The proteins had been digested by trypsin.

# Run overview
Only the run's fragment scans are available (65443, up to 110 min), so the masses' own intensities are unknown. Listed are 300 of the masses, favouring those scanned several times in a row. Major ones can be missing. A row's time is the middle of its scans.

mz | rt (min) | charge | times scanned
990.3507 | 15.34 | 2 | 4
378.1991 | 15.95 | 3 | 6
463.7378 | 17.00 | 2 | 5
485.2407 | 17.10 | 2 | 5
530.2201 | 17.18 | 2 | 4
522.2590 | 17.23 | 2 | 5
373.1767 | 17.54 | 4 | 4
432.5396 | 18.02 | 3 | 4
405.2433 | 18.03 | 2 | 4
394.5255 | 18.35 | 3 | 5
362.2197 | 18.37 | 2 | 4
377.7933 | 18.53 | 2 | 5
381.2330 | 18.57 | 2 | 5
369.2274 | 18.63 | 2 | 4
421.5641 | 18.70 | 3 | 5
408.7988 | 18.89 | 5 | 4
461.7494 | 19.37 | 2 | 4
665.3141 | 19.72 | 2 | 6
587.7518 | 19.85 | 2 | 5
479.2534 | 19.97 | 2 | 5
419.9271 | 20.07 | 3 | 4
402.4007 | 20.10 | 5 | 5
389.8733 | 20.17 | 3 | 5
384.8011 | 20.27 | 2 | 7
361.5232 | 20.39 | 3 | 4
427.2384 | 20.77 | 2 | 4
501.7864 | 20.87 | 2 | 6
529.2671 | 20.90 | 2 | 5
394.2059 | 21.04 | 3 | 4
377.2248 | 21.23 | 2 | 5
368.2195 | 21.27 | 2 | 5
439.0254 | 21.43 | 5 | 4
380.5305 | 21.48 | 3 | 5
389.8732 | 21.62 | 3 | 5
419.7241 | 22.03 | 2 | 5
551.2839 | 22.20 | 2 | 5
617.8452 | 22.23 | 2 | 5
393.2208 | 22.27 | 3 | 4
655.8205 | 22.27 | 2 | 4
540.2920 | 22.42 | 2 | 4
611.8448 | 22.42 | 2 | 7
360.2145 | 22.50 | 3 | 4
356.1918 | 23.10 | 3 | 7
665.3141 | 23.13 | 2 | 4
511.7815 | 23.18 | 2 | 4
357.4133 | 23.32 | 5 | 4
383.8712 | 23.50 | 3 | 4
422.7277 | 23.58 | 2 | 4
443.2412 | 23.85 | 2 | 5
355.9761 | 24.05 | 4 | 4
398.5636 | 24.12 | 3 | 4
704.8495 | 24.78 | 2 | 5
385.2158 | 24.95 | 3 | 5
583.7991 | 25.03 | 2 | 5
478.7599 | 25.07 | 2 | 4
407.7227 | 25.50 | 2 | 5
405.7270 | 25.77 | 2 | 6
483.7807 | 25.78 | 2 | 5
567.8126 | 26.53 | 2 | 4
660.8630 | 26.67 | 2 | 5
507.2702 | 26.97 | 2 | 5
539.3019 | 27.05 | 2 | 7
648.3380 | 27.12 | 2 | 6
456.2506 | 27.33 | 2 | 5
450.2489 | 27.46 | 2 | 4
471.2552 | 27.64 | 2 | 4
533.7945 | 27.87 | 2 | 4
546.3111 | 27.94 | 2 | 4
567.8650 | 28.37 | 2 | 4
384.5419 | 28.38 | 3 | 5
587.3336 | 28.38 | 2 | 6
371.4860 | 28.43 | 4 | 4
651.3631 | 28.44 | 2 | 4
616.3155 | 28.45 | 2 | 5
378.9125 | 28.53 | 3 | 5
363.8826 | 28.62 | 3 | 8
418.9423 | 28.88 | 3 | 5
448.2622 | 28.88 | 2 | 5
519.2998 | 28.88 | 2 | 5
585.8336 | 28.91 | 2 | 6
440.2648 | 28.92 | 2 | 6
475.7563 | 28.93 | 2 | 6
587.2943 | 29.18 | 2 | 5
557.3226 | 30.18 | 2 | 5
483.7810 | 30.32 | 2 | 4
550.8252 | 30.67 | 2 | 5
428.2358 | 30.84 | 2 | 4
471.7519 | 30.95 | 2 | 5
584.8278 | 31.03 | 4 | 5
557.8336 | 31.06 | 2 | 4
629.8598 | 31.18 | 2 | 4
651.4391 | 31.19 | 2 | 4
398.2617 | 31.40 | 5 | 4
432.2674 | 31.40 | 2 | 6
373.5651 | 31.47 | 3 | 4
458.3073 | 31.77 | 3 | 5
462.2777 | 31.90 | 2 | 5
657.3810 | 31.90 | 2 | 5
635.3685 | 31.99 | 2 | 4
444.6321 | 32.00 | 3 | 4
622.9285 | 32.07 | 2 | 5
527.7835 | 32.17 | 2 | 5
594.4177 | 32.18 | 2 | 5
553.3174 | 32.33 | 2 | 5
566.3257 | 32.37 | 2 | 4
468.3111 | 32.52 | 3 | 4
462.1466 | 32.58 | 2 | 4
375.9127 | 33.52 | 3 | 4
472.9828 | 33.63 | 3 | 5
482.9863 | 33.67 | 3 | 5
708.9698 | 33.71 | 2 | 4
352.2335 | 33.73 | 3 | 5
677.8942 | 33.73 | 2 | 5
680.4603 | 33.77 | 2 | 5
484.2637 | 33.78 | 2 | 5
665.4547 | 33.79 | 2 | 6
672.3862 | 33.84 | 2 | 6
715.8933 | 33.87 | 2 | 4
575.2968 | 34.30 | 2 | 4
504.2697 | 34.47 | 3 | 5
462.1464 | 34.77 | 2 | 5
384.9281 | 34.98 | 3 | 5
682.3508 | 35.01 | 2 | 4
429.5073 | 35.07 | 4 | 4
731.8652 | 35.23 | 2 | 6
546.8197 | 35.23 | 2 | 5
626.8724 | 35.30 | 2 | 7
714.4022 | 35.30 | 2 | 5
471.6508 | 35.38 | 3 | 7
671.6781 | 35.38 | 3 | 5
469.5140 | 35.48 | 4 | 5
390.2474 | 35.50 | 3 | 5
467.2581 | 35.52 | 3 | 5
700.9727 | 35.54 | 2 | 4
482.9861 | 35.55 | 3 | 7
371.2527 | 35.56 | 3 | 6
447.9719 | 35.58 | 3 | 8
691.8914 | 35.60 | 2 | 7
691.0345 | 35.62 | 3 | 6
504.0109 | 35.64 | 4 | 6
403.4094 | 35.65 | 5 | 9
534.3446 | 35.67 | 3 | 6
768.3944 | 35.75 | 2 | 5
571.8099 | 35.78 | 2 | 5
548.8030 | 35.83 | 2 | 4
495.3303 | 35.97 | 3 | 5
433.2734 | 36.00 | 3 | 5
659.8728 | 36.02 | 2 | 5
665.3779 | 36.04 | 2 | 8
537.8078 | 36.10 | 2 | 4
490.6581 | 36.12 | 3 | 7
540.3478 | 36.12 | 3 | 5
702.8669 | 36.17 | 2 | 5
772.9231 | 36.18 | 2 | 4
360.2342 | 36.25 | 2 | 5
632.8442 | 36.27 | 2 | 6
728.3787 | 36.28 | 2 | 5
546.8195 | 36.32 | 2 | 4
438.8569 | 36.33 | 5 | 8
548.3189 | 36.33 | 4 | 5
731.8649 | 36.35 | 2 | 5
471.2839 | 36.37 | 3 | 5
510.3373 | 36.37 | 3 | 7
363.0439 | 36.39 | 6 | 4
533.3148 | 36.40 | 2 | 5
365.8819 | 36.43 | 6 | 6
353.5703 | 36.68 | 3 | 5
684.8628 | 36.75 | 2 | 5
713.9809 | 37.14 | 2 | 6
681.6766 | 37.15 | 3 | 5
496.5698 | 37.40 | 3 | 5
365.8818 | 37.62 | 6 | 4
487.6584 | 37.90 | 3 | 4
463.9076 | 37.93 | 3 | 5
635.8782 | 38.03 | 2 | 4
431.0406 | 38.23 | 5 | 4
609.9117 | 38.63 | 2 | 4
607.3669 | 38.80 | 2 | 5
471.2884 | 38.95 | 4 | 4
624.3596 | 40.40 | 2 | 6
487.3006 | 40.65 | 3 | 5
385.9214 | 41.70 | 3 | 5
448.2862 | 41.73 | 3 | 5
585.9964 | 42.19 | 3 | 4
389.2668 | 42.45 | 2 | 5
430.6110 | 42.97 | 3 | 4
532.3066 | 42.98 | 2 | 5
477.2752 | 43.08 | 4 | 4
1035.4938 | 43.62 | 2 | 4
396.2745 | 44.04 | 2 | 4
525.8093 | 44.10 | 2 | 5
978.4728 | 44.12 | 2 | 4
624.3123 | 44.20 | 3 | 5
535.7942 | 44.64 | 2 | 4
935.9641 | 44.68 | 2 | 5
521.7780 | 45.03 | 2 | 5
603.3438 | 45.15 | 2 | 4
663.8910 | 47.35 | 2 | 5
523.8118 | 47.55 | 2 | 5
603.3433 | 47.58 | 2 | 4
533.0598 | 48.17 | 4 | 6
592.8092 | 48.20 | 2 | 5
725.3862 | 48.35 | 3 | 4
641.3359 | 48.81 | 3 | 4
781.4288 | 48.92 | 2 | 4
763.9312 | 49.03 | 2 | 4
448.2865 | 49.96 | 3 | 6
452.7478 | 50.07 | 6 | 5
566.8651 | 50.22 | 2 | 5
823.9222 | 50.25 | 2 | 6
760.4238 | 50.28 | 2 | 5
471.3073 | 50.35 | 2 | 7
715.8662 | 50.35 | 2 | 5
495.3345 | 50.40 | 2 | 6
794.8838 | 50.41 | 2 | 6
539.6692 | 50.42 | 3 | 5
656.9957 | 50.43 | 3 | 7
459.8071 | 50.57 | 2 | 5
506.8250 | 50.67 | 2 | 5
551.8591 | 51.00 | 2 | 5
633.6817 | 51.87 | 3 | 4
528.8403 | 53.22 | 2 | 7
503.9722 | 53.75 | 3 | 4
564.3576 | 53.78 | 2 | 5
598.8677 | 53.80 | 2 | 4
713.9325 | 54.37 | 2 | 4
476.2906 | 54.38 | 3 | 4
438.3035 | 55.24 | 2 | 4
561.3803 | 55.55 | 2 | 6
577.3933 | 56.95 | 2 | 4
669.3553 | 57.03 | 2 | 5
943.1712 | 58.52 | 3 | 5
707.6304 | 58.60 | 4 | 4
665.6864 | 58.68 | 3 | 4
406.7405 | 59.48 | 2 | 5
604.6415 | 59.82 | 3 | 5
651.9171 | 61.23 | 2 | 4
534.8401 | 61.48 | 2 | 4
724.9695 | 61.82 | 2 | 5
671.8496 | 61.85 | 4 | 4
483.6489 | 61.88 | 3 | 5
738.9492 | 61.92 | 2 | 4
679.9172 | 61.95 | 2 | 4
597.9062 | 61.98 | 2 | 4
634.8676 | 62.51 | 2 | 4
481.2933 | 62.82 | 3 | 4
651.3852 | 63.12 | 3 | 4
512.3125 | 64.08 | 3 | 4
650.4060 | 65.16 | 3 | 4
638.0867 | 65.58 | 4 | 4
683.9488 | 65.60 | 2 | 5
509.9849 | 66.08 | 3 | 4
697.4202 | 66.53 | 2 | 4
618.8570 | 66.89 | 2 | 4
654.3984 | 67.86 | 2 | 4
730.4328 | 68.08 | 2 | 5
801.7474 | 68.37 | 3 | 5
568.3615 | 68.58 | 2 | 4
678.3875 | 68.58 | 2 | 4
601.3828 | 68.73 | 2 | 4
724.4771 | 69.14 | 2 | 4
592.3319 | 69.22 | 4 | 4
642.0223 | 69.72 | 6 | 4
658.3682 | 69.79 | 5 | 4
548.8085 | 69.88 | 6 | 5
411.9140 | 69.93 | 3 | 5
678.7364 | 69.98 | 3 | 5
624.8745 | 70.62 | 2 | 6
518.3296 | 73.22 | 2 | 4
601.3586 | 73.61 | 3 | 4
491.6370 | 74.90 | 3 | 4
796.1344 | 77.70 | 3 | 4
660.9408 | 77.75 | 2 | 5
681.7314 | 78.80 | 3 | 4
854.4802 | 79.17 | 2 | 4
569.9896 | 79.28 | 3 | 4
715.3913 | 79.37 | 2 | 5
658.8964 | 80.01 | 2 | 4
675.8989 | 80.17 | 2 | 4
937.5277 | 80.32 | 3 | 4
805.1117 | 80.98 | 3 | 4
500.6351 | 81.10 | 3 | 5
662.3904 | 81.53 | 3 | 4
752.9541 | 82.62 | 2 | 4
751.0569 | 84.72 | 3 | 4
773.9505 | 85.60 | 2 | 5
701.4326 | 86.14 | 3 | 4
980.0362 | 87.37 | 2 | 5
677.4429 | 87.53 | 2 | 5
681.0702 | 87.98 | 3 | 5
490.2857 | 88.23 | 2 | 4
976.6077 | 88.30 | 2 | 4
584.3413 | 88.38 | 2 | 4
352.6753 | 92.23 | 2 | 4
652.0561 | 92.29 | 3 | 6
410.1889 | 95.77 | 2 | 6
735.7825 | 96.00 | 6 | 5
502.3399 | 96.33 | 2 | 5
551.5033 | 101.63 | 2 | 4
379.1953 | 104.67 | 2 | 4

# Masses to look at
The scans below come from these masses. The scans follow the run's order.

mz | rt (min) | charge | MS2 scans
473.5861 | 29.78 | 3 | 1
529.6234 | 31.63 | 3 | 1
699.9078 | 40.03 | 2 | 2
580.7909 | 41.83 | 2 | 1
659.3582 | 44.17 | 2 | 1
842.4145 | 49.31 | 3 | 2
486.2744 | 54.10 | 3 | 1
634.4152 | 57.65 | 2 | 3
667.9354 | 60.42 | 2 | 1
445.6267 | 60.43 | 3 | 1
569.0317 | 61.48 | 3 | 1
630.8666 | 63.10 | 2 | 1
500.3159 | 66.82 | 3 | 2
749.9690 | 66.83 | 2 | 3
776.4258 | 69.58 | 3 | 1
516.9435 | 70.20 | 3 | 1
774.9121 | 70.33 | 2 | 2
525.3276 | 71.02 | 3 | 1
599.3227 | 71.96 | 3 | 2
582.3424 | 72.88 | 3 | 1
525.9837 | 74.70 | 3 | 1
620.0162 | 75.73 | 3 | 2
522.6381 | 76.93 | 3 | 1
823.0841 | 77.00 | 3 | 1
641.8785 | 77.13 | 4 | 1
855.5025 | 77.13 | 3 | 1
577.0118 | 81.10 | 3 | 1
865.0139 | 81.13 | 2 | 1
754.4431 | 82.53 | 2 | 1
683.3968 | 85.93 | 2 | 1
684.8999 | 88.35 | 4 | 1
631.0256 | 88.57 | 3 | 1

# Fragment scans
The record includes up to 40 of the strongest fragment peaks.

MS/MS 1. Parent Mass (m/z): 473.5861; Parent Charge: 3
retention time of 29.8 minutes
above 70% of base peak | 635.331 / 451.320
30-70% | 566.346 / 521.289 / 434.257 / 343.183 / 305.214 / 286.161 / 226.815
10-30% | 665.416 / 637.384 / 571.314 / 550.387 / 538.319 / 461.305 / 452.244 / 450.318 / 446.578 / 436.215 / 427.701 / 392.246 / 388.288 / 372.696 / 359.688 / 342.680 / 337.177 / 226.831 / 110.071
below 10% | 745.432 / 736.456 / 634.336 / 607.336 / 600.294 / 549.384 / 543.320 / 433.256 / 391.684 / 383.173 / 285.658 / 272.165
Peaks accounted for: 451.320 is y(1) +K(tmtpro); 566.346 is y(2) +D; 637.384 is y(3) +A; 392.246 is b(1) +(tmtpro)-S; 521.289 is b(2) +E; 635.331 is b(3) +N; 607.336 is a(3); 305.214 is cleaved tag
Likeliest peptide: (tmtpro)-SENM(ox)ADK(tmtpro)
Probability: 0.99
Other contenders: nothing close

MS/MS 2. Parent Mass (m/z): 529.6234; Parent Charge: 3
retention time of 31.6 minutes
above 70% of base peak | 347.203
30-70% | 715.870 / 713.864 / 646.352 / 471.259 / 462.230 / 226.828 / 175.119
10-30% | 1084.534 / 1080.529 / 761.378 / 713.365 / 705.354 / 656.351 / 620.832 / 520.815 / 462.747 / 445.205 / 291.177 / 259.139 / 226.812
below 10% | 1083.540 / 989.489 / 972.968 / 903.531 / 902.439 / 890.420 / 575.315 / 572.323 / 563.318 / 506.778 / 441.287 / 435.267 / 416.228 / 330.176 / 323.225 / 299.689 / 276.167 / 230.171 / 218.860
Peaks accounted for: 175.119 is y(1) +R; 276.167 is y(2) +T; 347.203 is y(3) +A; 462.230 is y(4) +N(deam); 575.315 is y(5) +L; 646.352 is y(6) +A; 761.378 is y(7) +D; 890.420 is y(8) +E; 989.489 is y(9) +V; 299.689 is b(2)^2 +(tmtpro)-HR; 471.259 is b(5)^2 +VED; 506.778 is b(6)^2 +A; 563.318 is b(7)^2 +L; 620.832 is b(8)^2 +N(deam); 656.351 is b(9)^2 +A; 259.139 is y(2)-17; 330.176 is y(3)-17; 445.205 is y(4)-17; 291.177 is b(2)-17^2; 462.747 is b(5)-17^2
Likeliest peptide: (tmtpro)-HRVEDALN(deam)ATR
Probability: 0.99
Other contenders: nothing close

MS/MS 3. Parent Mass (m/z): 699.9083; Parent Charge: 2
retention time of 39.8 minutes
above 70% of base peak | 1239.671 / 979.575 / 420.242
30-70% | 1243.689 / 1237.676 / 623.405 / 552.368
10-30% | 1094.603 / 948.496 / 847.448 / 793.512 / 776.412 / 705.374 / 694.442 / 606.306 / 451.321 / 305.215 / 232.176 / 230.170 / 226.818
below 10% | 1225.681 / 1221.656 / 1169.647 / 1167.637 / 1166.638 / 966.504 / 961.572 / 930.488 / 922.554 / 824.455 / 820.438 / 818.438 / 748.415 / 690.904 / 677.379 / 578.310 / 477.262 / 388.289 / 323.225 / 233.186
Peaks accounted for: 451.321 is y(1) +K(tmtpro); 552.368 is y(2) +T; 623.405 is y(3) +A; 694.442 is y(4) +A; 793.512 is y(5) +V; 922.554 is y(6) +E; 979.575 is y(7) +G; 420.242 is b(1) +(tmtpro)-N(deam); 477.262 is b(2) +G; 606.306 is b(3) +E; 705.374 is b(4) +V; 776.412 is b(5) +A; 847.448 is b(6) +A; 948.496 is b(7) +T; 961.572 is y(7)-18; 930.488 is b(7)-18; 578.310 is a(3); 677.379 is a(4); 748.415 is a(5); 690.904 is parent-18^2; 305.215 is cleaved tag
Likeliest peptide: (tmtpro)-N(deam)GEVAATK(tmtpro)
Probability: 0.99
Other contenders: nothing close

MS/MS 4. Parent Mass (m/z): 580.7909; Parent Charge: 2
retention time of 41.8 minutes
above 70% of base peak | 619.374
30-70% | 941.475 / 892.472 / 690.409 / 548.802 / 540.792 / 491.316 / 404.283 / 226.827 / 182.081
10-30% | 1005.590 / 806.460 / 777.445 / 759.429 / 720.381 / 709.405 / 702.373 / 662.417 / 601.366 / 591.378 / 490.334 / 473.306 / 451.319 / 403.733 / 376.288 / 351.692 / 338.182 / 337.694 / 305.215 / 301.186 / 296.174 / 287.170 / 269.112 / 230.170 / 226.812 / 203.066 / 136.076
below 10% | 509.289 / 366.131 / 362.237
Peaks accounted for: 182.081 is y(1) +Y; 269.112 is y(2) +S; 404.283 is b(1) +(tmtpro)-V; 491.316 is b(2) +S; 619.374 is b(3) +Q; 690.409 is b(4) +A; 777.445 is b(5) +S; 892.472 is b(6) +D; 366.131 is y(3)-18; 473.306 is b(2)-18; 601.366 is b(3)-18; 759.429 is b(5)-18; 376.288 is a(1); 591.378 is a(3); 662.417 is a(4); 203.066 is int SD; 136.076 is immonium Y; 305.215 is cleaved tag
Likeliest peptide: (tmtpro)-VSQASDSY
Probability: 0.99
Other contenders: nothing close

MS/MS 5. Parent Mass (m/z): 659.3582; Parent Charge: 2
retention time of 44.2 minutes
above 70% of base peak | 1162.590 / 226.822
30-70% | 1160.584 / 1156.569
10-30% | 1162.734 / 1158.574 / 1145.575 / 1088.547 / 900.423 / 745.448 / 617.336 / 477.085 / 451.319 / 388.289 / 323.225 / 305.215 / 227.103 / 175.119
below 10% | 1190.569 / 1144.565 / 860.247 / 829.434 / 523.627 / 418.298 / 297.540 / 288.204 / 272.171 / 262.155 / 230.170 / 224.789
Peaks accounted for: none made
Likeliest peptide: not identified

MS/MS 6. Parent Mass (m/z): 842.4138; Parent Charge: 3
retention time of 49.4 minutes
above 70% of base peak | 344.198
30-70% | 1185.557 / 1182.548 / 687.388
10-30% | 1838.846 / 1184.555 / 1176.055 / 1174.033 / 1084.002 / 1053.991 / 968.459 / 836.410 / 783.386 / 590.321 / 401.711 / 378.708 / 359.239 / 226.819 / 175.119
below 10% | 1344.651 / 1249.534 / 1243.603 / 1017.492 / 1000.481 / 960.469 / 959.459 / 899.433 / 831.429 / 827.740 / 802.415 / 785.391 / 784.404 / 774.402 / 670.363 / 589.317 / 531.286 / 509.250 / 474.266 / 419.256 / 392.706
Peaks accounted for: 175.119 is y(1) +R; 359.239 is y(3) +AL; 474.266 is y(4) +D; 687.388 is y(6) +GR; 344.198 is y(6)^2; 802.415 is y(7) +N(deam); 401.711 is y(7)^2; 783.386 is y(15)^2; 968.459 is y(19)^2; 1053.991 is y(21)^2 +GN; 419.256 is b(1) +(tmtpro)-N; 590.321 is b(3) +GN; 774.402 is b(5) +PS; 831.429 is b(6) +G; 960.469 is b(7) +E; 1017.492 is b(8) +G; 1838.846 is b(16); 1084.002 is b(19)^2 +GRD; 1176.055 is b(21)^2 +AL; 670.363 is y(6)-17; 784.404 is y(7)-18; 785.391 is y(7)-17; 392.706 is y(7)-18^2; 899.433 is y(8)-17; 1243.603 is y(12)-17; 1344.651 is y(13)-17; 959.459 is y(19)-18^2; 836.410 is parent-18^3
Likeliest peptide: (tmtpro)-NGNPSGEGFTSGVTNN(deam)GRDALR
Probability: 0.99
Other contenders: nothing close

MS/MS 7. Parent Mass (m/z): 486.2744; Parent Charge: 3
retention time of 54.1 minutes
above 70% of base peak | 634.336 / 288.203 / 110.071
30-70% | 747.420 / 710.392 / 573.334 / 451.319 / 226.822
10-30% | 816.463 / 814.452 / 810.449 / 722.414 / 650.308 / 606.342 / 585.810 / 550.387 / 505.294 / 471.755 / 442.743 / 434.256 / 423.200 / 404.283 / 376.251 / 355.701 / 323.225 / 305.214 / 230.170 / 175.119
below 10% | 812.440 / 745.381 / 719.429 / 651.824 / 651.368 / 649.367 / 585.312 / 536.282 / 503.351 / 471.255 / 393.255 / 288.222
Peaks accounted for: 175.119 is y(1) +R; 288.203 is y(2) +L; 573.334 is y(5) +GID; 710.392 is y(6) +H; 355.701 is y(6)^2; 434.256 is b(1) +(tmtpro)-E; 505.294 is b(2) +A; 634.336 is b(3) +E; 747.420 is b(4) +I; 442.743 is b(5)^2 +H; 471.255 is b(6)^2 +G; 585.312 is b(8)^2 +ID; 606.342 is a(3); 719.429 is a(4); 423.200 is int HGID; 110.071 is immonium H; 305.214 is cleaved tag; 471.755 is b(6)^2 isotope
Likeliest peptide: (tmtpro)-EAEIHGIDLR
Probability: 0.99
Other contenders: nothing close

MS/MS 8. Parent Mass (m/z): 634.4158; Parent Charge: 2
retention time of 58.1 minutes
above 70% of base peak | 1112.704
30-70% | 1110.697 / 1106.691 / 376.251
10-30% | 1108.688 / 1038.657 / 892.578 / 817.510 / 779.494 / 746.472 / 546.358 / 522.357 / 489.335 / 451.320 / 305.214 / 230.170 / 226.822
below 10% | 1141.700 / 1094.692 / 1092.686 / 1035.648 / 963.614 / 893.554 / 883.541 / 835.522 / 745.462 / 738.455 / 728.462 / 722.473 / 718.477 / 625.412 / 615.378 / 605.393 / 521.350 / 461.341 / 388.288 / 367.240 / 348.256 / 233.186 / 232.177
Peaks accounted for: 451.320 is y(1) +K(tmtpro); 522.357 is y(2) +A; 722.473 is y(4) +SI; 779.494 is y(5) +G; 892.578 is y(6) +L; 376.251 is b(1) +(tmtpro)-A; 489.335 is b(2) +L; 546.358 is b(3) +G; 746.472 is b(5) +SI; 817.510 is b(6) +A; 615.378 is b(4)-18; 728.462 is b(5)-18; 348.256 is a(1); 461.341 is a(2); 718.477 is a(5); 625.412 is parent-18^2; 305.214 is cleaved tag
Likeliest peptide: (tmtpro)-ALGSIAK(tmtpro)
Probability: 0.80
Other contenders: none of these (prob. 0.20)

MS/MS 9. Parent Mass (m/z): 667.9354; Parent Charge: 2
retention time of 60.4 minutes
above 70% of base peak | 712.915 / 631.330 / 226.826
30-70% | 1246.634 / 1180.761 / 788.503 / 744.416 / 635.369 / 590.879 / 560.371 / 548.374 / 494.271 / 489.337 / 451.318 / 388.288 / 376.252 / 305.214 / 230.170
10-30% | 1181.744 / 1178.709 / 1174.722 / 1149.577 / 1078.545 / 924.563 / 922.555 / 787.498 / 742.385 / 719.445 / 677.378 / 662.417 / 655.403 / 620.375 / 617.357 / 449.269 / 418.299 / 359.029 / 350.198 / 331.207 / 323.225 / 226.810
Peaks accounted for: 451.318 is y(1) +K(tmtpro); 548.374 is y(2) +P; 662.417 is y(3) +N; 376.252 is b(1) +(tmtpro)-A; 489.337 is b(2) +L; 560.371 is b(3) +A; 787.498 is b(5) +LN; 305.214 is cleaved tag
Likeliest peptide: (tmtpro)-ALALNPK(tmtpro)
Probability: 0.98
Other contenders: nothing close

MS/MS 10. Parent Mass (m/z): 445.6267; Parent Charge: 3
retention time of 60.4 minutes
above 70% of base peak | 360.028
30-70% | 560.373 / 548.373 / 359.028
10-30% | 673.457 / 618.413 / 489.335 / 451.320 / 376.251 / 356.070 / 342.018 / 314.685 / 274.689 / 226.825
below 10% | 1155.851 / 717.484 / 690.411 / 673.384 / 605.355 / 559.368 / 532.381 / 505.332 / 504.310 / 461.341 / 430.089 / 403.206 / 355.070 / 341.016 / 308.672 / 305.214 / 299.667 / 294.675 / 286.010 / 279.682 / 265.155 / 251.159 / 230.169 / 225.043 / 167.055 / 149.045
The same neutral mass as scan 9, at another charge and at about the same time. Recurring here: that scan's b(1), b(2), b(3), y(1) and y(2).
Peaks accounted for: 451.320 is y(1) +K(tmtpro); 548.373 is y(2) +P; 274.689 is y(2)^2; 376.251 is b(1) +(tmtpro)-A; 489.335 is b(2) +L; 560.373 is b(3) +A; 673.457 is b(4) +L; 461.341 is a(2); 532.381 is a(3); 305.214 is cleaved tag
Likeliest peptide: (tmtpro)-ALALNPK(tmtpro)
Probability: 0.99
Other contenders: nothing close

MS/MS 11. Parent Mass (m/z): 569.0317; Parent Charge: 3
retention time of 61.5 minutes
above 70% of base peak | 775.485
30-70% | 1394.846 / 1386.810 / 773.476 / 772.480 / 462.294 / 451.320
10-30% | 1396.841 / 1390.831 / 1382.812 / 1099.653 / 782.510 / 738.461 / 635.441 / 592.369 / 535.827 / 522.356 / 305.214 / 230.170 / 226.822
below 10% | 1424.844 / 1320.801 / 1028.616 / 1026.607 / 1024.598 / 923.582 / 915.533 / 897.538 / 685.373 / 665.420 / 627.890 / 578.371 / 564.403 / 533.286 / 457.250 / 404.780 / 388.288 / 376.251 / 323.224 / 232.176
Peaks accounted for: 451.320 is y(1) +K(tmtpro); 522.356 is y(2) +A; 635.441 is y(3) +L; 782.510 is y(4) +F; 897.538 is y(5) +D; 665.420 is y(6)^2 +K(tmtpro); 376.251 is b(1) +(tmtpro)-A; 404.780 is b(2)^2 +K(tmtpro); 923.582 is b(3) +D; 462.294 is b(3)^2; 535.827 is b(4)^2 +F; 592.369 is b(5)^2 +L; 627.890 is b(6)^2 +A; 305.214 is cleaved tag
Likeliest peptide: (tmtpro)-AK(tmtpro)DFLAK(tmtpro)
Probability: 0.99
Other contenders: nothing close

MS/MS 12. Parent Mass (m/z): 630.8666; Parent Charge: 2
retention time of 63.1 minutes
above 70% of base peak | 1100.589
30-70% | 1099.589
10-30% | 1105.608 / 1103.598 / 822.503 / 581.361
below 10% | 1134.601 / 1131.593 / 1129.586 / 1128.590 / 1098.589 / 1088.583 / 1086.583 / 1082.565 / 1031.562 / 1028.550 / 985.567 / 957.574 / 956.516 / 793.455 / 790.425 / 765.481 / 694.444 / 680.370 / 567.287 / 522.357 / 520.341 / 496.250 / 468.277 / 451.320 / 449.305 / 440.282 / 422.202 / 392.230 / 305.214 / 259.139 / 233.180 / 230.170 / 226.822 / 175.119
Peaks accounted for: 175.119 is y(1) +R; 496.250 is y(4) +GYT; 567.287 is y(5) +A; 680.370 is y(6) +I; 793.455 is y(7) +L; 468.277 is b(1) +(tmtpro)-Y; 581.361 is b(2) +L; 694.444 is b(3) +I; 765.481 is b(4) +A; 822.503 is b(5) +G; 985.567 is b(6) +Y; 259.139 is y(2)-17; 422.202 is y(3)-17; 440.282 is a(1); 957.574 is a(6); 305.214 is cleaved tag
Likeliest peptide: (tmtpro)-YLIAGYTR
Probability: 0.99
Other contenders: nothing close

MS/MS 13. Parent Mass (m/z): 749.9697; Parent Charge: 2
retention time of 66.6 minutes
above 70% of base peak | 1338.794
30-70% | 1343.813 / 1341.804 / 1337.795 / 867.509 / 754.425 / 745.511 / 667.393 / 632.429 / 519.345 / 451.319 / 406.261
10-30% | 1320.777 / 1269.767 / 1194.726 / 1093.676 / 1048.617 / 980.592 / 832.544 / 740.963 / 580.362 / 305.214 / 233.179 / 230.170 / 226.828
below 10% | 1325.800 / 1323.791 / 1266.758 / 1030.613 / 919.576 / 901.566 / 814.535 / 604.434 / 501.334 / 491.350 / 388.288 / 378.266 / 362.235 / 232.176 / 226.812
Peaks accounted for: 451.319 is y(1) +K(tmtpro); 580.362 is y(2) +E; 667.393 is y(3) +S; 754.425 is y(4) +S; 867.509 is y(5) +L; 980.592 is y(6) +L; 1093.676 is y(7) +L; 406.261 is b(1) +(tmtpro)-T; 519.345 is b(2) +L; 632.429 is b(3) +L; 745.511 is b(4) +L; 832.544 is b(5) +S; 919.576 is b(6) +S; 1048.617 is b(7) +E; 501.334 is b(2)-18; 814.535 is b(5)-18; 901.566 is b(6)-18; 1030.613 is b(7)-18; 378.266 is a(1); 491.350 is a(2); 604.434 is a(3); 740.963 is parent-18^2; 305.214 is cleaved tag
Likeliest peptide: (tmtpro)-TLLLSSEK(tmtpro)
Probability: 0.99
Other contenders: nothing close

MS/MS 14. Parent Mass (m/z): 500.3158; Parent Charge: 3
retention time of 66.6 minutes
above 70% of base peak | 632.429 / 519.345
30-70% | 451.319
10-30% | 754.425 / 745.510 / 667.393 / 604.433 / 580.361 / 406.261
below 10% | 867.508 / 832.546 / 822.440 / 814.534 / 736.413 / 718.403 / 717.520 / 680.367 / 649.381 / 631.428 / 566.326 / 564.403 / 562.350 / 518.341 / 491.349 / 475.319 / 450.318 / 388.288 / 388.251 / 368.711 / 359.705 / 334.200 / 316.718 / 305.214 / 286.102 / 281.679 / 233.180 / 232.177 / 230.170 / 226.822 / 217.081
Same neutral mass as scan 13, at another charge and at about the same time. Recurring here: scan 13's b(3), b(4), b(5), y(1), y(2), y(3), y(4) and y(5).
Peaks accounted for: 451.319 is y(1) +K(tmtpro); 580.361 is y(2) +E; 667.393 is y(3) +S; 334.200 is y(3)^2; 754.425 is y(4) +S; 867.508 is y(5) +L; 406.261 is b(1) +(tmtpro)-T; 519.345 is b(2) +L; 632.429 is b(3) +L; 745.510 is b(4) +L; 832.546 is b(5) +S; 562.350 is y(2)-18; 281.679 is y(2)-18^2; 649.381 is y(3)-18; 736.413 is y(4)-18; 368.711 is y(4)-18^2; 814.534 is b(5)-18; 491.349 is a(2); 604.433 is a(3); 717.520 is a(4); 217.081 is int SE; 305.214 is cleaved tag
Likeliest peptide: (tmtpro)-TLLLSSEK(tmtpro)
Probability: 0.99
Other contenders: nothing close

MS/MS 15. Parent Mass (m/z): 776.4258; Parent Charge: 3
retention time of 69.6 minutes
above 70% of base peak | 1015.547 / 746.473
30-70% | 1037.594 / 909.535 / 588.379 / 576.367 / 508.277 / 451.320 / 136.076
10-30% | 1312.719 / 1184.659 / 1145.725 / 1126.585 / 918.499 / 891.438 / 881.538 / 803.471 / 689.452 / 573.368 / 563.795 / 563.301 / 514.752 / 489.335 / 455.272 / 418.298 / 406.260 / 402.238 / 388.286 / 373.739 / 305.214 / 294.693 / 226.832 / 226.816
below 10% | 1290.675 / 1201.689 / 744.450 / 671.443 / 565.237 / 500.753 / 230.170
Peaks accounted for: 451.320 is y(1) +K(tmtpro); 588.379 is y(2) +H; 294.693 is y(2)^2; 803.471 is y(4) +SQ; 402.238 is y(4)^2; 918.499 is y(5) +D; 1015.547 is y(6) +P; 508.277 is y(6)^2; 1290.675 is y(8) +FQ; 418.298 is b(1) +(tmtpro)-L; 489.335 is b(2) +A; 576.367 is b(3) +S; 689.452 is b(4) +L; 746.473 is b(5) +G; 909.535 is b(6) +Y; 1037.594 is b(7) +Q; 1184.659 is b(8) +F; 1312.719 is b(9) +Q; 1126.585 is y(7)-17; 563.301 is y(7)-18^2; 563.795 is y(7)-17^2; 671.443 is b(4)-18; 881.538 is a(6); 565.237 is int PDSQH; 136.076 is immonium Y; 305.214 is cleaved tag
Likeliest peptide: (tmtpro)-LASLGYQFQPDSQHK(tmtpro)
Probability: 0.99
Other contenders: nothing close

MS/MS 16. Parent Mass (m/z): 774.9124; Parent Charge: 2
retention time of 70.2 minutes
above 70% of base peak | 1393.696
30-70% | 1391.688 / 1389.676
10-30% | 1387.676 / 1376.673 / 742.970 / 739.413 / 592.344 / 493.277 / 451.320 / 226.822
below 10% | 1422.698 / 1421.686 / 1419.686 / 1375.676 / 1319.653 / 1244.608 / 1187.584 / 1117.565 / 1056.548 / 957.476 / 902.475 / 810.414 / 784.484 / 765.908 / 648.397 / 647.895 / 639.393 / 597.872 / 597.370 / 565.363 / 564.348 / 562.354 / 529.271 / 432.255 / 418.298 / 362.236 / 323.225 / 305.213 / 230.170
Peaks accounted for: 432.255 is y(4); 810.414 is y(7) +YTN; 957.476 is y(8) +F; 1056.548 is y(9) +V; 1187.584 is y(10) +M; 362.236 is b(1) +(tmtpro)-G; 493.277 is b(2) +M; 592.344 is b(3) +V; 739.413 is b(4) +F; 902.475 is b(5) +Y; 1117.565 is b(7) +TN; 529.271 is y(5)-17; 564.348 is a(3); 765.908 is parent-18^2; 305.213 is cleaved tag
Likeliest peptide: (tmtpro)-GMVFYTNLGSR
Probability: 0.99
Other contenders: nothing close

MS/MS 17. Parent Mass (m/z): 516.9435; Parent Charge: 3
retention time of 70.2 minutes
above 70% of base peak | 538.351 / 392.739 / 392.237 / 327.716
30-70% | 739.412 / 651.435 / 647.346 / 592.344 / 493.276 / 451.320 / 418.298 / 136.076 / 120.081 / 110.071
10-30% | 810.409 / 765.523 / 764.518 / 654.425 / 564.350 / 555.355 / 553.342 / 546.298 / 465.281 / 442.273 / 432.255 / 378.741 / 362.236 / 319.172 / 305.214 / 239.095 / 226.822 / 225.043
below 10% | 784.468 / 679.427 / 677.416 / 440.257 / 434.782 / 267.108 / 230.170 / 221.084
Same neutral mass as scan 16, in a different charge state and at about the same time. The peaks in common include that scan's b(1), b(2), b(3), b(4), y(4) and y(7).
Peaks accounted for: 319.172 is y(3) +GSR; 432.255 is y(4) +L; 546.298 is y(5) +N; 647.346 is y(6) +T; 810.409 is y(7) +Y; 362.236 is b(1) +(tmtpro)-G; 493.276 is b(2) +M; 592.344 is b(3) +V; 739.412 is b(4) +F; 465.281 is a(2); 564.350 is a(3); 120.081 is immonium F; 136.076 is immonium Y; 305.214 is cleaved tag
Likeliest peptide: (tmtpro)-GMVFYTNLGSR
Probability: 0.99
Other contenders: nothing close

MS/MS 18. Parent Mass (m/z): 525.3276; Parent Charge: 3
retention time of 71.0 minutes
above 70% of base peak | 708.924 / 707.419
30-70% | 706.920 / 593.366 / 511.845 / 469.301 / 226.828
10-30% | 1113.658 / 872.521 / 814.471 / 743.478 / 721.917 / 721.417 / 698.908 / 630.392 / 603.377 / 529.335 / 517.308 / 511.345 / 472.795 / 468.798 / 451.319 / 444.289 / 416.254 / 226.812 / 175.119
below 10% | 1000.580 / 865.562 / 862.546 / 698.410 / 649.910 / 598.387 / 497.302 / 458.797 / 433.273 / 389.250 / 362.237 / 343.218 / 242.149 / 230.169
Peaks accounted for: 175.119 is y(1) +R; 389.250 is y(3) +LT; 517.308 is y(4) +Q; 630.392 is y(5) +I; 743.478 is y(6) +L; 872.521 is y(7) +E; 1000.580 is y(8) +Q; 1113.658 is y(9) +L; 416.254 is b(4)^2; 472.795 is b(5)^2 +L; 529.335 is b(6)^2 +I; 593.366 is b(7)^2 +Q; 649.910 is b(8)^2 +L; 343.218 is b(3)-17^2; 814.471 is b(4)-17
Likeliest peptide: (tmtpro)-RLQELIQLTR
Probability: 0.99
Other contenders: nothing close

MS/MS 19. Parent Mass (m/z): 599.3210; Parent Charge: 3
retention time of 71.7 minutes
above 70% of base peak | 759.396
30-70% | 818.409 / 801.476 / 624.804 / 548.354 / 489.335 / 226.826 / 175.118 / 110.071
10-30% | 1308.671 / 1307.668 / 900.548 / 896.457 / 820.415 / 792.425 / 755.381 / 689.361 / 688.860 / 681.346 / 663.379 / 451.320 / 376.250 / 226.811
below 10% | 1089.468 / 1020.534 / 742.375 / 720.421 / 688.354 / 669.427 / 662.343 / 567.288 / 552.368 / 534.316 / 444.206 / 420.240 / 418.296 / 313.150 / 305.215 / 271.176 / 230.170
Peaks accounted for: 175.118 is y(1) +R; 548.354 is y(4) +LFL; 663.379 is y(5) +D; 792.425 is y(6) +E; 1020.534 is y(8) +EV; 688.860 is y(11)^2 +REA; 420.240 is b(1) +(tmtpro)-D; 567.288 is b(7)^2; 624.804 is b(8)^2 +D; 681.346 is b(9)^2 +L; 271.176 is y(2)-17; 688.354 is b(3)-17; 759.396 is b(4)-17; 305.215 is cleaved tag; 689.361 is y(11)^2 isotope
Likeliest peptide: (tmtpro)-DREAEVEDLFLR
Probability: 0.99
Other contenders: nothing close

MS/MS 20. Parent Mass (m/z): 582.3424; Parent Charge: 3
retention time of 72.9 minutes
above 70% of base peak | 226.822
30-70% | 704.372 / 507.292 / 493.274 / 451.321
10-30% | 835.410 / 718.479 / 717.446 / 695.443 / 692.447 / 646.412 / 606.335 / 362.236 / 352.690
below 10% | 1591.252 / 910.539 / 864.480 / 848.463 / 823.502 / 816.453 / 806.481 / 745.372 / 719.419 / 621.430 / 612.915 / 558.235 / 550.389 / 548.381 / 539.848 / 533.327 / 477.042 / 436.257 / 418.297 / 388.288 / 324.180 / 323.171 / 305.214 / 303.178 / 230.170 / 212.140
Peaks accounted for: 451.321 is y(1) +K(tmtpro); 550.389 is y(2) +V; 621.430 is y(3) +A; 718.479 is y(4) +P; 418.297 is b(1) +(tmtpro)-I; 533.327 is b(2) +D; 646.412 is b(3) +L; 717.446 is b(4) +A; 864.480 is b(5) +M(ox); 305.214 is cleaved tag
Likeliest peptide: (tmtpro)-IDLAM(ox)YPAVK(tmtpro)
Probability: 0.99
Other contenders: nothing close

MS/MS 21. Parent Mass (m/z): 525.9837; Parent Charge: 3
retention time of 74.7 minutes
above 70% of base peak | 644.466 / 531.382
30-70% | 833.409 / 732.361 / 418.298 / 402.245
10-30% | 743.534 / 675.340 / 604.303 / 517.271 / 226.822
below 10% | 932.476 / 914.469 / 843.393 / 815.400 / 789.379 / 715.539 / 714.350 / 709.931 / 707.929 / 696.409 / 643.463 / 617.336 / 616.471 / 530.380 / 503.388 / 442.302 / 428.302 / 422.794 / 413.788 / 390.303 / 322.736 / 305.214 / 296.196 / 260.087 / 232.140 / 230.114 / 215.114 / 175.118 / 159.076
Peaks accounted for: 175.118 is y(1) +R; 232.140 is y(2) +G; 402.245 is y(4) +GI; 517.271 is y(5) +D; 604.303 is y(6) +S; 675.340 is y(7) +A; 732.361 is y(8) +G; 833.409 is y(9) +T; 932.476 is y(10) +V; 418.298 is b(1) +(tmtpro)-I; 531.382 is b(2) +I; 644.466 is b(3) +L; 743.534 is b(4) +V; 215.114 is y(2)-17; 714.350 is y(8)-18; 815.400 is y(9)-18; 914.469 is y(10)-18; 390.303 is a(1); 503.388 is a(2); 616.471 is a(3); 715.539 is a(4); 159.076 is int TG; 230.114 is int TGA; 260.087 is int SDG; 305.214 is cleaved tag
Likeliest peptide: (tmtpro)-IILVTGASDGIGR
Probability: 0.99
Other contenders: nothing close

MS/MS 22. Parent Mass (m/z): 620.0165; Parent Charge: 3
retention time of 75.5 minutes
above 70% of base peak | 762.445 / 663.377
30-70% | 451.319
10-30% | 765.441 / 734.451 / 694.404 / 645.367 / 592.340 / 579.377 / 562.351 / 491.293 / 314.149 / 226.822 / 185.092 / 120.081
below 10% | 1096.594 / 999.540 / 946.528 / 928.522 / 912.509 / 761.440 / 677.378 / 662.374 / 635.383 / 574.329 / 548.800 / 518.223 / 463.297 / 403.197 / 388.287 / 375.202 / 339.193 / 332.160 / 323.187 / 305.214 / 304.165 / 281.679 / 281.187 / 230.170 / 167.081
Peaks accounted for: 451.319 is y(1) +K(tmtpro); 579.377 is y(2) +Q; 694.404 is y(3) +D; 765.441 is y(4) +A; 912.509 is y(5) +F; 999.540 is y(6) +S; 1096.594 is y(7) +P; 548.800 is y(7)^2; 491.293 is b(1) +(tmtpro)-W; 592.340 is b(2) +T; 663.377 is b(3) +A; 762.445 is b(4) +V; 946.528 is b(6) +PS; 562.351 is y(2)-17; 281.679 is y(2)-17^2; 677.378 is y(3)-17; 339.193 is y(3)-17^2; 574.329 is b(2)-18; 645.367 is b(3)-18; 928.522 is b(6)-18; 463.297 is a(1); 635.383 is a(3); 734.451 is a(4); 167.081 is int PS-18; 185.092 is int PS; 314.149 is int PSF-18; 332.160 is int PSF; 403.197 is int PSFA; 518.223 is int PSFAD; 120.081 is immonium F; 305.214 is cleaved tag
Likeliest peptide: (tmtpro)-WTAVPSFADQK(tmtpro)
Probability: 0.99
Other contenders: nothing close

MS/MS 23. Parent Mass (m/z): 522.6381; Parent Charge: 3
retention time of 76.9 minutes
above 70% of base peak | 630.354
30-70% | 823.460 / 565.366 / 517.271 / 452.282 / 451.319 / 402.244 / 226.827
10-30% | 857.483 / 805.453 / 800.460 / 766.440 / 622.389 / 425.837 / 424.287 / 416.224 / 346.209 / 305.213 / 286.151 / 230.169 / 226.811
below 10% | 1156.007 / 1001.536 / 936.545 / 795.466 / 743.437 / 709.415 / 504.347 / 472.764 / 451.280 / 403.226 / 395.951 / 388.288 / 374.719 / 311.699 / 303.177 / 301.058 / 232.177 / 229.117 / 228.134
Peaks accounted for: 303.177 is y(2) +QR; 402.244 is y(3) +V; 517.271 is y(4) +D; 630.354 is y(5) +L; 743.437 is y(6) +I; 800.460 is y(7) +G; 857.483 is y(8) +G; 472.764 is y(9)^2 +S; 1001.536 is y(10) +G; 452.282 is b(1) +(tmtpro)-F; 565.366 is b(2) +I; 622.389 is b(3) +G; 709.415 is b(4) +S; 766.440 is b(5) +G; 823.460 is b(6) +G; 936.545 is b(7) +I; 286.151 is y(2)-17; 805.453 is b(6)-18; 424.287 is a(1); 795.466 is a(6); 228.134 is int VQ; 229.117 is int LD; 305.213 is cleaved tag
Likeliest peptide: (tmtpro)-FIGSGGILDVQR
Probability: 0.99
Other contenders: nothing close

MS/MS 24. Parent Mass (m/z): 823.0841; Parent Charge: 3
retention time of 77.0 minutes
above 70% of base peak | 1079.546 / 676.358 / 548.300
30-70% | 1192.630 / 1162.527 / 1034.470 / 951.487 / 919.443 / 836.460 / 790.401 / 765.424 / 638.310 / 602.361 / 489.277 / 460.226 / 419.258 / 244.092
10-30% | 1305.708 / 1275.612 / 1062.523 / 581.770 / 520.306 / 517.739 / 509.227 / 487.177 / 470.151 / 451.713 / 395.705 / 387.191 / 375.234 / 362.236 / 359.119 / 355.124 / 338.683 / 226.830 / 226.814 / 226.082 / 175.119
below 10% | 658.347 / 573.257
Peaks accounted for: 175.119 is y(1) +R; 375.234 is y(3) +SL; 489.277 is y(4) +N; 602.361 is y(5) +L; 765.424 is y(6) +Y; 836.460 is y(7) +A; 951.487 is y(8) +D; 1079.546 is y(9) +Q; 1192.630 is y(10) +L; 1305.708 is y(11) +L; 362.236 is b(1) +(tmtpro)-G; 419.258 is b(2) +G; 548.300 is b(3) +E; 676.358 is b(4) +Q; 790.401 is b(5) +N; 919.443 is b(6) +E; 1034.470 is b(7) +D; 1162.527 is b(8) +Q; 1275.612 is b(9) +L; 1062.523 is y(9)-17; 658.347 is b(4)-18; 520.306 is a(3); 226.082 is int NE-18; 244.092 is int NE; 359.119 is int NED; 487.177 is int QNED
Likeliest peptide: (tmtpro)-GGEQNEDQLLQDAYLNSLR
Probability: 0.99
Other contenders: nothing close

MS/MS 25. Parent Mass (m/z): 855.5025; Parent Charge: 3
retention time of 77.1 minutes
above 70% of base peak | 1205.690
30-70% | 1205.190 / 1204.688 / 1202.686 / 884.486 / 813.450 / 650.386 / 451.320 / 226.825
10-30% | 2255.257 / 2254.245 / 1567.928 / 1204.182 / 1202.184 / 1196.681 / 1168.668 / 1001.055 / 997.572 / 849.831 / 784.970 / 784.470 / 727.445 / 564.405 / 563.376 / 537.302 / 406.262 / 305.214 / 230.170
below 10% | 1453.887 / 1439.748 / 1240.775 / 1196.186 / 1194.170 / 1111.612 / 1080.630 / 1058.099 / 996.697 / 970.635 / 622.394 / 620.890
Peaks accounted for: 451.320 is y(1) +K(tmtpro); 564.405 is y(2) +L; 996.697 is y(3) +K(tmtpro); 563.376 is y(4)^2 +E; 1240.775 is y(5) +D; 620.890 is y(5)^2; 1453.887 is y(8) +GGV; 727.445 is y(8)^2; 1567.928 is y(9) +N; 784.470 is y(9)^2; 406.262 is b(1) +(tmtpro)-T; 537.302 is b(2) +M; 650.386 is b(3) +L; 813.450 is b(4) +Y; 884.486 is b(5) +A; 997.572 is b(6) +I; 1111.612 is b(7) +N; 1439.748 is b(11); 1001.055 is b(13)^2 +EK(tmtpro); 622.394 is a(3); 849.831 is parent-17^3; 305.214 is cleaved tag; 784.970 is y(9)^2 isotope
Likeliest peptide: (tmtpro)-TMLYAINGGVDEK(tmtpro)LK(tmtpro)
Probability: 0.99
Other contenders: nothing close

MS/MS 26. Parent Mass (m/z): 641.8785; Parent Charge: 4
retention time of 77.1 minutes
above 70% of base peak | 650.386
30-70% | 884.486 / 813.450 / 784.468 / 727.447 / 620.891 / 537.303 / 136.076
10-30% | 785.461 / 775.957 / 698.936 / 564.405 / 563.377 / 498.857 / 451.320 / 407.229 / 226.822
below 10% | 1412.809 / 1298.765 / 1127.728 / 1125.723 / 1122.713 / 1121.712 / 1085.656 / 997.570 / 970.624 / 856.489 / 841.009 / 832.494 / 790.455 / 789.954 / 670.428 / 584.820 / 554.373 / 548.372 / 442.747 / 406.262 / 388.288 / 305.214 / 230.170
The same neutral mass as scan 25, at another charge and at about the same time. Recurring here: scan 25's b(5), b(6), y(1), y(2), y(4)^2, y(5)^2, y(8)^2 and y(9)^2.
Peaks accounted for: 451.320 is y(1) +K(tmtpro); 564.405 is y(2) +L; 498.857 is y(3)^2 +K(tmtpro); 563.377 is y(4)^2 +E; 620.891 is y(5)^2 +D; 670.428 is y(6)^2 +V; 698.936 is y(7)^2 +G; 727.447 is y(8)^2 +G; 784.468 is y(9)^2 +N; 841.009 is y(10)^2 +I; 406.262 is b(1) +(tmtpro)-T; 537.303 is b(2) +M; 650.386 is b(3) +L; 813.450 is b(4) +Y; 884.486 is b(5) +A; 997.570 is b(6) +I; 554.373 is y(4)-18^2; 775.957 is y(9)-17^2; 832.494 is y(10)-17^2; 856.489 is a(5); 136.076 is immonium Y; 305.214 is cleaved tag
Likeliest peptide: (tmtpro)-TMLYAINGGVDEK(tmtpro)LK(tmtpro)
Probability: 0.99
Other contenders: nothing close

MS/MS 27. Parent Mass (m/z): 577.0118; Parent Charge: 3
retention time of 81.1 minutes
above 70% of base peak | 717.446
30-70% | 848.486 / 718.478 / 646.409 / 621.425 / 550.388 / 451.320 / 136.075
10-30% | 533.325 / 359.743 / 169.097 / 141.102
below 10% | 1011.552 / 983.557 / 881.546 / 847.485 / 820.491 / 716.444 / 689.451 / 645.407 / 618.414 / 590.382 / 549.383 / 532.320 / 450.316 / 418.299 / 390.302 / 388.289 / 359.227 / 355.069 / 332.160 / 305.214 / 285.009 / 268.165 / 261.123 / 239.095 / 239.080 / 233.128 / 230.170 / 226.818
Relative to scan 20, this peptide measures about 15.99 Da lighter. Recurring here: that scan's b(1), b(2), b(3), b(4), y(1), y(2), y(3) and y(4). Shifted by that mass: that scan's b(5) to 848.486.
Peaks accounted for: 451.320 is y(1) +K(tmtpro); 550.388 is y(2) +V; 621.425 is y(3) +A; 718.478 is y(4) +P; 359.743 is y(4)^2; 881.546 is y(5) +Y; 418.299 is b(1) +(tmtpro)-I; 533.325 is b(2) +D; 646.409 is b(3) +L; 717.446 is b(4) +A; 848.486 is b(5) +M; 1011.552 is b(6) +Y; 390.302 is a(1); 618.414 is a(3); 689.451 is a(4); 820.491 is a(5); 983.557 is a(6); 141.102 is int PA-28; 169.097 is int PA; 233.128 is int YP-28; 261.123 is int YP; 268.165 is int PAV; 332.160 is int YPA; 136.075 is immonium Y; 305.214 is cleaved tag
Likeliest peptide: (tmtpro)-IDLAMYPAVK(tmtpro)
Probability: 0.99
Other contenders: nothing close

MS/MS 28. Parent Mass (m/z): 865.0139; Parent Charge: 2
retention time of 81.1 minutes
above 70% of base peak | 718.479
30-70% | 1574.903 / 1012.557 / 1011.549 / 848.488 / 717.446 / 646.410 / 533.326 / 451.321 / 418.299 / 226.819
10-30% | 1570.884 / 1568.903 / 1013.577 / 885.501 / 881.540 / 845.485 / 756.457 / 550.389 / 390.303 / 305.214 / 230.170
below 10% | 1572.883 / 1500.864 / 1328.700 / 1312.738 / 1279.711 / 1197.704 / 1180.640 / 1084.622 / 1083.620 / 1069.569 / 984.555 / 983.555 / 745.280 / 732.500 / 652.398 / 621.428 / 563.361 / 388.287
Same neutral mass as scan 27, in a different charge state and at about the same time. The peaks in common include scan 27's b(4), b(5), b(6), y(1), y(2), y(3), y(4) and y(5).
Peaks accounted for: 451.321 is y(1) +K(tmtpro); 550.389 is y(2) +V; 621.428 is y(3) +A; 718.479 is y(4) +P; 881.540 is y(5) +Y; 1083.620 is y(7) +AM; 418.299 is b(1) +(tmtpro)-I; 533.326 is b(2) +D; 646.410 is b(3) +L; 717.446 is b(4) +A; 848.488 is b(5) +M; 1011.549 is b(6) +Y; 390.303 is a(1); 983.555 is a(6); 305.214 is cleaved tag; 984.555 is a(6) isotope
Likeliest peptide: (tmtpro)-IDLAMYPAVK(tmtpro)
Probability: 0.99
Other contenders: nothing close

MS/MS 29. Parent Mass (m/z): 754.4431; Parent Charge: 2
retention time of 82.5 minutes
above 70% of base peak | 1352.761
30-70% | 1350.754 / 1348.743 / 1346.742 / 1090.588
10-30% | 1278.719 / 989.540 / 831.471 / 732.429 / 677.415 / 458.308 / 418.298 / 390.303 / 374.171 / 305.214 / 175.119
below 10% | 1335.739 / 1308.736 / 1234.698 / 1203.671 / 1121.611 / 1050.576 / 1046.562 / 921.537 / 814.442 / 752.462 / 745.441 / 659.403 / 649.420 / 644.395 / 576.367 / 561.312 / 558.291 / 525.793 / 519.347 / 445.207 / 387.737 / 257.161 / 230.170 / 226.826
Peaks accounted for: 175.119 is y(1) +R; 458.308 is y(4) +ALV; 831.471 is y(7) +PFE; 989.540 is y(9) +GT; 1090.588 is y(10) +T; 418.298 is b(1) +(tmtpro)-I; 519.347 is b(2) +T; 576.367 is b(3) +G; 677.415 is b(4) +T; 921.537 is b(6) +PF; 1050.576 is b(7) +E; 1121.611 is b(8) +A; 1234.698 is b(9) +L; 257.161 is y(2)-17; 814.442 is y(7)-17; 659.403 is b(4)-18; 390.303 is a(1); 649.420 is a(4); 745.441 is parent-18^2; 374.171 is int PFE; 445.207 is int PFEA; 558.291 is int PFEAL; 305.214 is cleaved tag
Likeliest peptide: (tmtpro)-ITGTPFEALVR
Probability: 0.99
Other contenders: nothing close

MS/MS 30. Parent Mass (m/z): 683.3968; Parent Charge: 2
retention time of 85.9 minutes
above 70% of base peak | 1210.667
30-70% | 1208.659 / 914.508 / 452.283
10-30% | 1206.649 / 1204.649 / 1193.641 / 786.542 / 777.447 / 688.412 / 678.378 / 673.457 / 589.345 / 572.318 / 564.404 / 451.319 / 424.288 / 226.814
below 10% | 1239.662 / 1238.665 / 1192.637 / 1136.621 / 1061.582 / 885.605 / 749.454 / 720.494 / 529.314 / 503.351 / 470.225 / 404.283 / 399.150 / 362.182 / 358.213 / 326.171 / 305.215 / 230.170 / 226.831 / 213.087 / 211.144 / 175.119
Peaks accounted for: 175.119 is y(1) +R; 589.345 is y(5); 688.412 is y(6) +V; 914.508 is y(8) +PE; 452.283 is b(1) +(tmtpro)-F; 678.378 is b(3) +PE; 777.447 is b(4) +V; 362.182 is y(3)-17; 572.318 is y(5)-17; 424.288 is a(1); 749.454 is a(4); 326.171 is int PEV; 358.213 is int PLF; 305.215 is cleaved tag
Likeliest peptide: (tmtpro)-FPEVPLFGR
Probability: 0.99
Other contenders: nothing close
Further peaks fit a co-eluting peptide: (tmtpro)-VVLGLVTPDEGVIK(tmtpro) [z=3] - 451.319 is y(1); 503.351 is b(2); 564.404 is y(2); 673.457 is b(4); 720.494 is y(4); 786.542 is b(5); 885.605 is b(6)

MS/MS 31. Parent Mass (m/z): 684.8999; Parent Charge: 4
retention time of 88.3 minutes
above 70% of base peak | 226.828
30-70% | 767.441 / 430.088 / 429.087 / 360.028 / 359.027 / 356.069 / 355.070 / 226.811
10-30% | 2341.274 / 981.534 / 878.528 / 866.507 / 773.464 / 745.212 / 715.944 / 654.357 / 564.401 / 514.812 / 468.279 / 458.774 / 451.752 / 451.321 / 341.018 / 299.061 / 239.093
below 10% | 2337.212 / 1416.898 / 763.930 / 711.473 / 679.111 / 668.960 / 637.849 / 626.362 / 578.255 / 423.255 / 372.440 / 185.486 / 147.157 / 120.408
Peaks accounted for: 451.321 is y(1) +K(tmtpro); 564.401 is y(2) +I; 711.473 is y(3) +F; 715.944 is y(7)^2; 773.464 is y(8)^2 +D; 878.528 is y(10)^2 +PL; 468.279 is b(1) +(tmtpro)-Y; 654.357 is b(2) +W; 767.441 is b(3) +L; 866.507 is b(4) +V; 981.534 is b(5) +D; 626.362 is a(2)
Likeliest peptide: (tmtpro)-YWLVDPLDGTK(tmtpro)EFIK(tmtpro)
Probability: 0.99
Other contenders: nothing close

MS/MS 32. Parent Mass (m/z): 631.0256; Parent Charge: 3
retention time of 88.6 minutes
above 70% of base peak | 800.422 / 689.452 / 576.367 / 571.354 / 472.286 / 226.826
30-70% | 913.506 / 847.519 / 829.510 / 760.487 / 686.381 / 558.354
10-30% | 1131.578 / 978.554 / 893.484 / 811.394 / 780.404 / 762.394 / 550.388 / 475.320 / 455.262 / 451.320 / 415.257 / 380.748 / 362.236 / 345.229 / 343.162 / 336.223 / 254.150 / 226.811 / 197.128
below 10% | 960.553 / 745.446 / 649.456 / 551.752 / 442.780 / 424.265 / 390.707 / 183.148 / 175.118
Peaks accounted for: 175.118 is y(1) +R; 472.286 is y(4) +PIS; 571.354 is y(5) +V; 686.381 is y(6) +D; 800.422 is y(7) +N; 913.506 is y(8) +L; 1131.578 is y(10) +SM; 362.236 is b(1) +(tmtpro)-G; 475.320 is b(2) +L; 576.367 is b(3) +T; 689.452 is b(4) +L; 760.487 is b(5) +A; 847.519 is b(6) +S; 978.554 is b(7) +M; 455.262 is y(4)-17; 558.354 is b(3)-18; 829.510 is b(6)-18; 960.553 is b(7)-18; 197.128 is int VP; 343.162 is int LND
Likeliest peptide: (tmtpro)-GLTLASMLNDVPISR
Probability: 0.99
Other contenders: nothing close

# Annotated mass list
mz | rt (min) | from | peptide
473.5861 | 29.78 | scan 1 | (tmtpro)-SENM(ox)ADK(tmtpro)
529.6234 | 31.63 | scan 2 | (tmtpro)-HRVEDALN(deam)ATR
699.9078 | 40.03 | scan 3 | (tmtpro)-N(deam)GEVAATK(tmtpro)
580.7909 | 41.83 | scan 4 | (tmtpro)-VSQASDSY
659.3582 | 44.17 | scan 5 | unassigned
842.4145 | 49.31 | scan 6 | (tmtpro)-NGNPSGEGFTSGVTNN(deam)GRDALR
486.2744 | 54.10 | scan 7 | (tmtpro)-EAEIHGIDLR
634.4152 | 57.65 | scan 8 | (tmtpro)-ALGSIAK(tmtpro) (uncertain)
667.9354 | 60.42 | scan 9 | (tmtpro)-ALALNPK(tmtpro)
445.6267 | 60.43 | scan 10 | (tmtpro)-ALALNPK(tmtpro)
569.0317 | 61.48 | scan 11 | (tmtpro)-AK(tmtpro)DFLAK(tmtpro)
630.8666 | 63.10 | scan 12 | (tmtpro)-YLIAGYTR
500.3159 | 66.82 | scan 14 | (tmtpro)-TLLLSSEK(tmtpro)
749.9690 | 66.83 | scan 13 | (tmtpro)-TLLLSSEK(tmtpro)
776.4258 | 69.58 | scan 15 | (tmtpro)-LASLGYQFQPDSQHK(tmtpro)
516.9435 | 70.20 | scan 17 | (tmtpro)-GMVFYTNLGSR
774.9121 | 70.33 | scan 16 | (tmtpro)-GMVFYTNLGSR
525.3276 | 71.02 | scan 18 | (tmtpro)-RLQELIQLTR
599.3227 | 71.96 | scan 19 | (tmtpro)-DREAEVEDLFLR
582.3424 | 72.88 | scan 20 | (tmtpro)-IDLAM(ox)YPAVK(tmtpro)
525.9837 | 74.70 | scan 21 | (tmtpro)-IILVTGASDGIGR
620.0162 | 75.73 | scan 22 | (tmtpro)-WTAVPSFADQK(tmtpro)
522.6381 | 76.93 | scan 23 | (tmtpro)-FIGSGGILDVQR
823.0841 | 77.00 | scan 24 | (tmtpro)-GGEQNEDQLLQDAYLNSLR
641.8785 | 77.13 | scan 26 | (tmtpro)-TMLYAINGGVDEK(tmtpro)LK(tmtpro)
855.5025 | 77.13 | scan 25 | (tmtpro)-TMLYAINGGVDEK(tmtpro)LK(tmtpro)
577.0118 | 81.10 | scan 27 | (tmtpro)-IDLAMYPAVK(tmtpro)
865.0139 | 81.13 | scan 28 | (tmtpro)-IDLAMYPAVK(tmtpro)
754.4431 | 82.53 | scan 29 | (tmtpro)-ITGTPFEALVR
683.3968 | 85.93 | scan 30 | (tmtpro)-FPEVPLFGR
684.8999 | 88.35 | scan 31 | (tmtpro)-YWLVDPLDGTK(tmtpro)EFIK(tmtpro)
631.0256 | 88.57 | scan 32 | (tmtpro)-GLTLASMLNDVPISR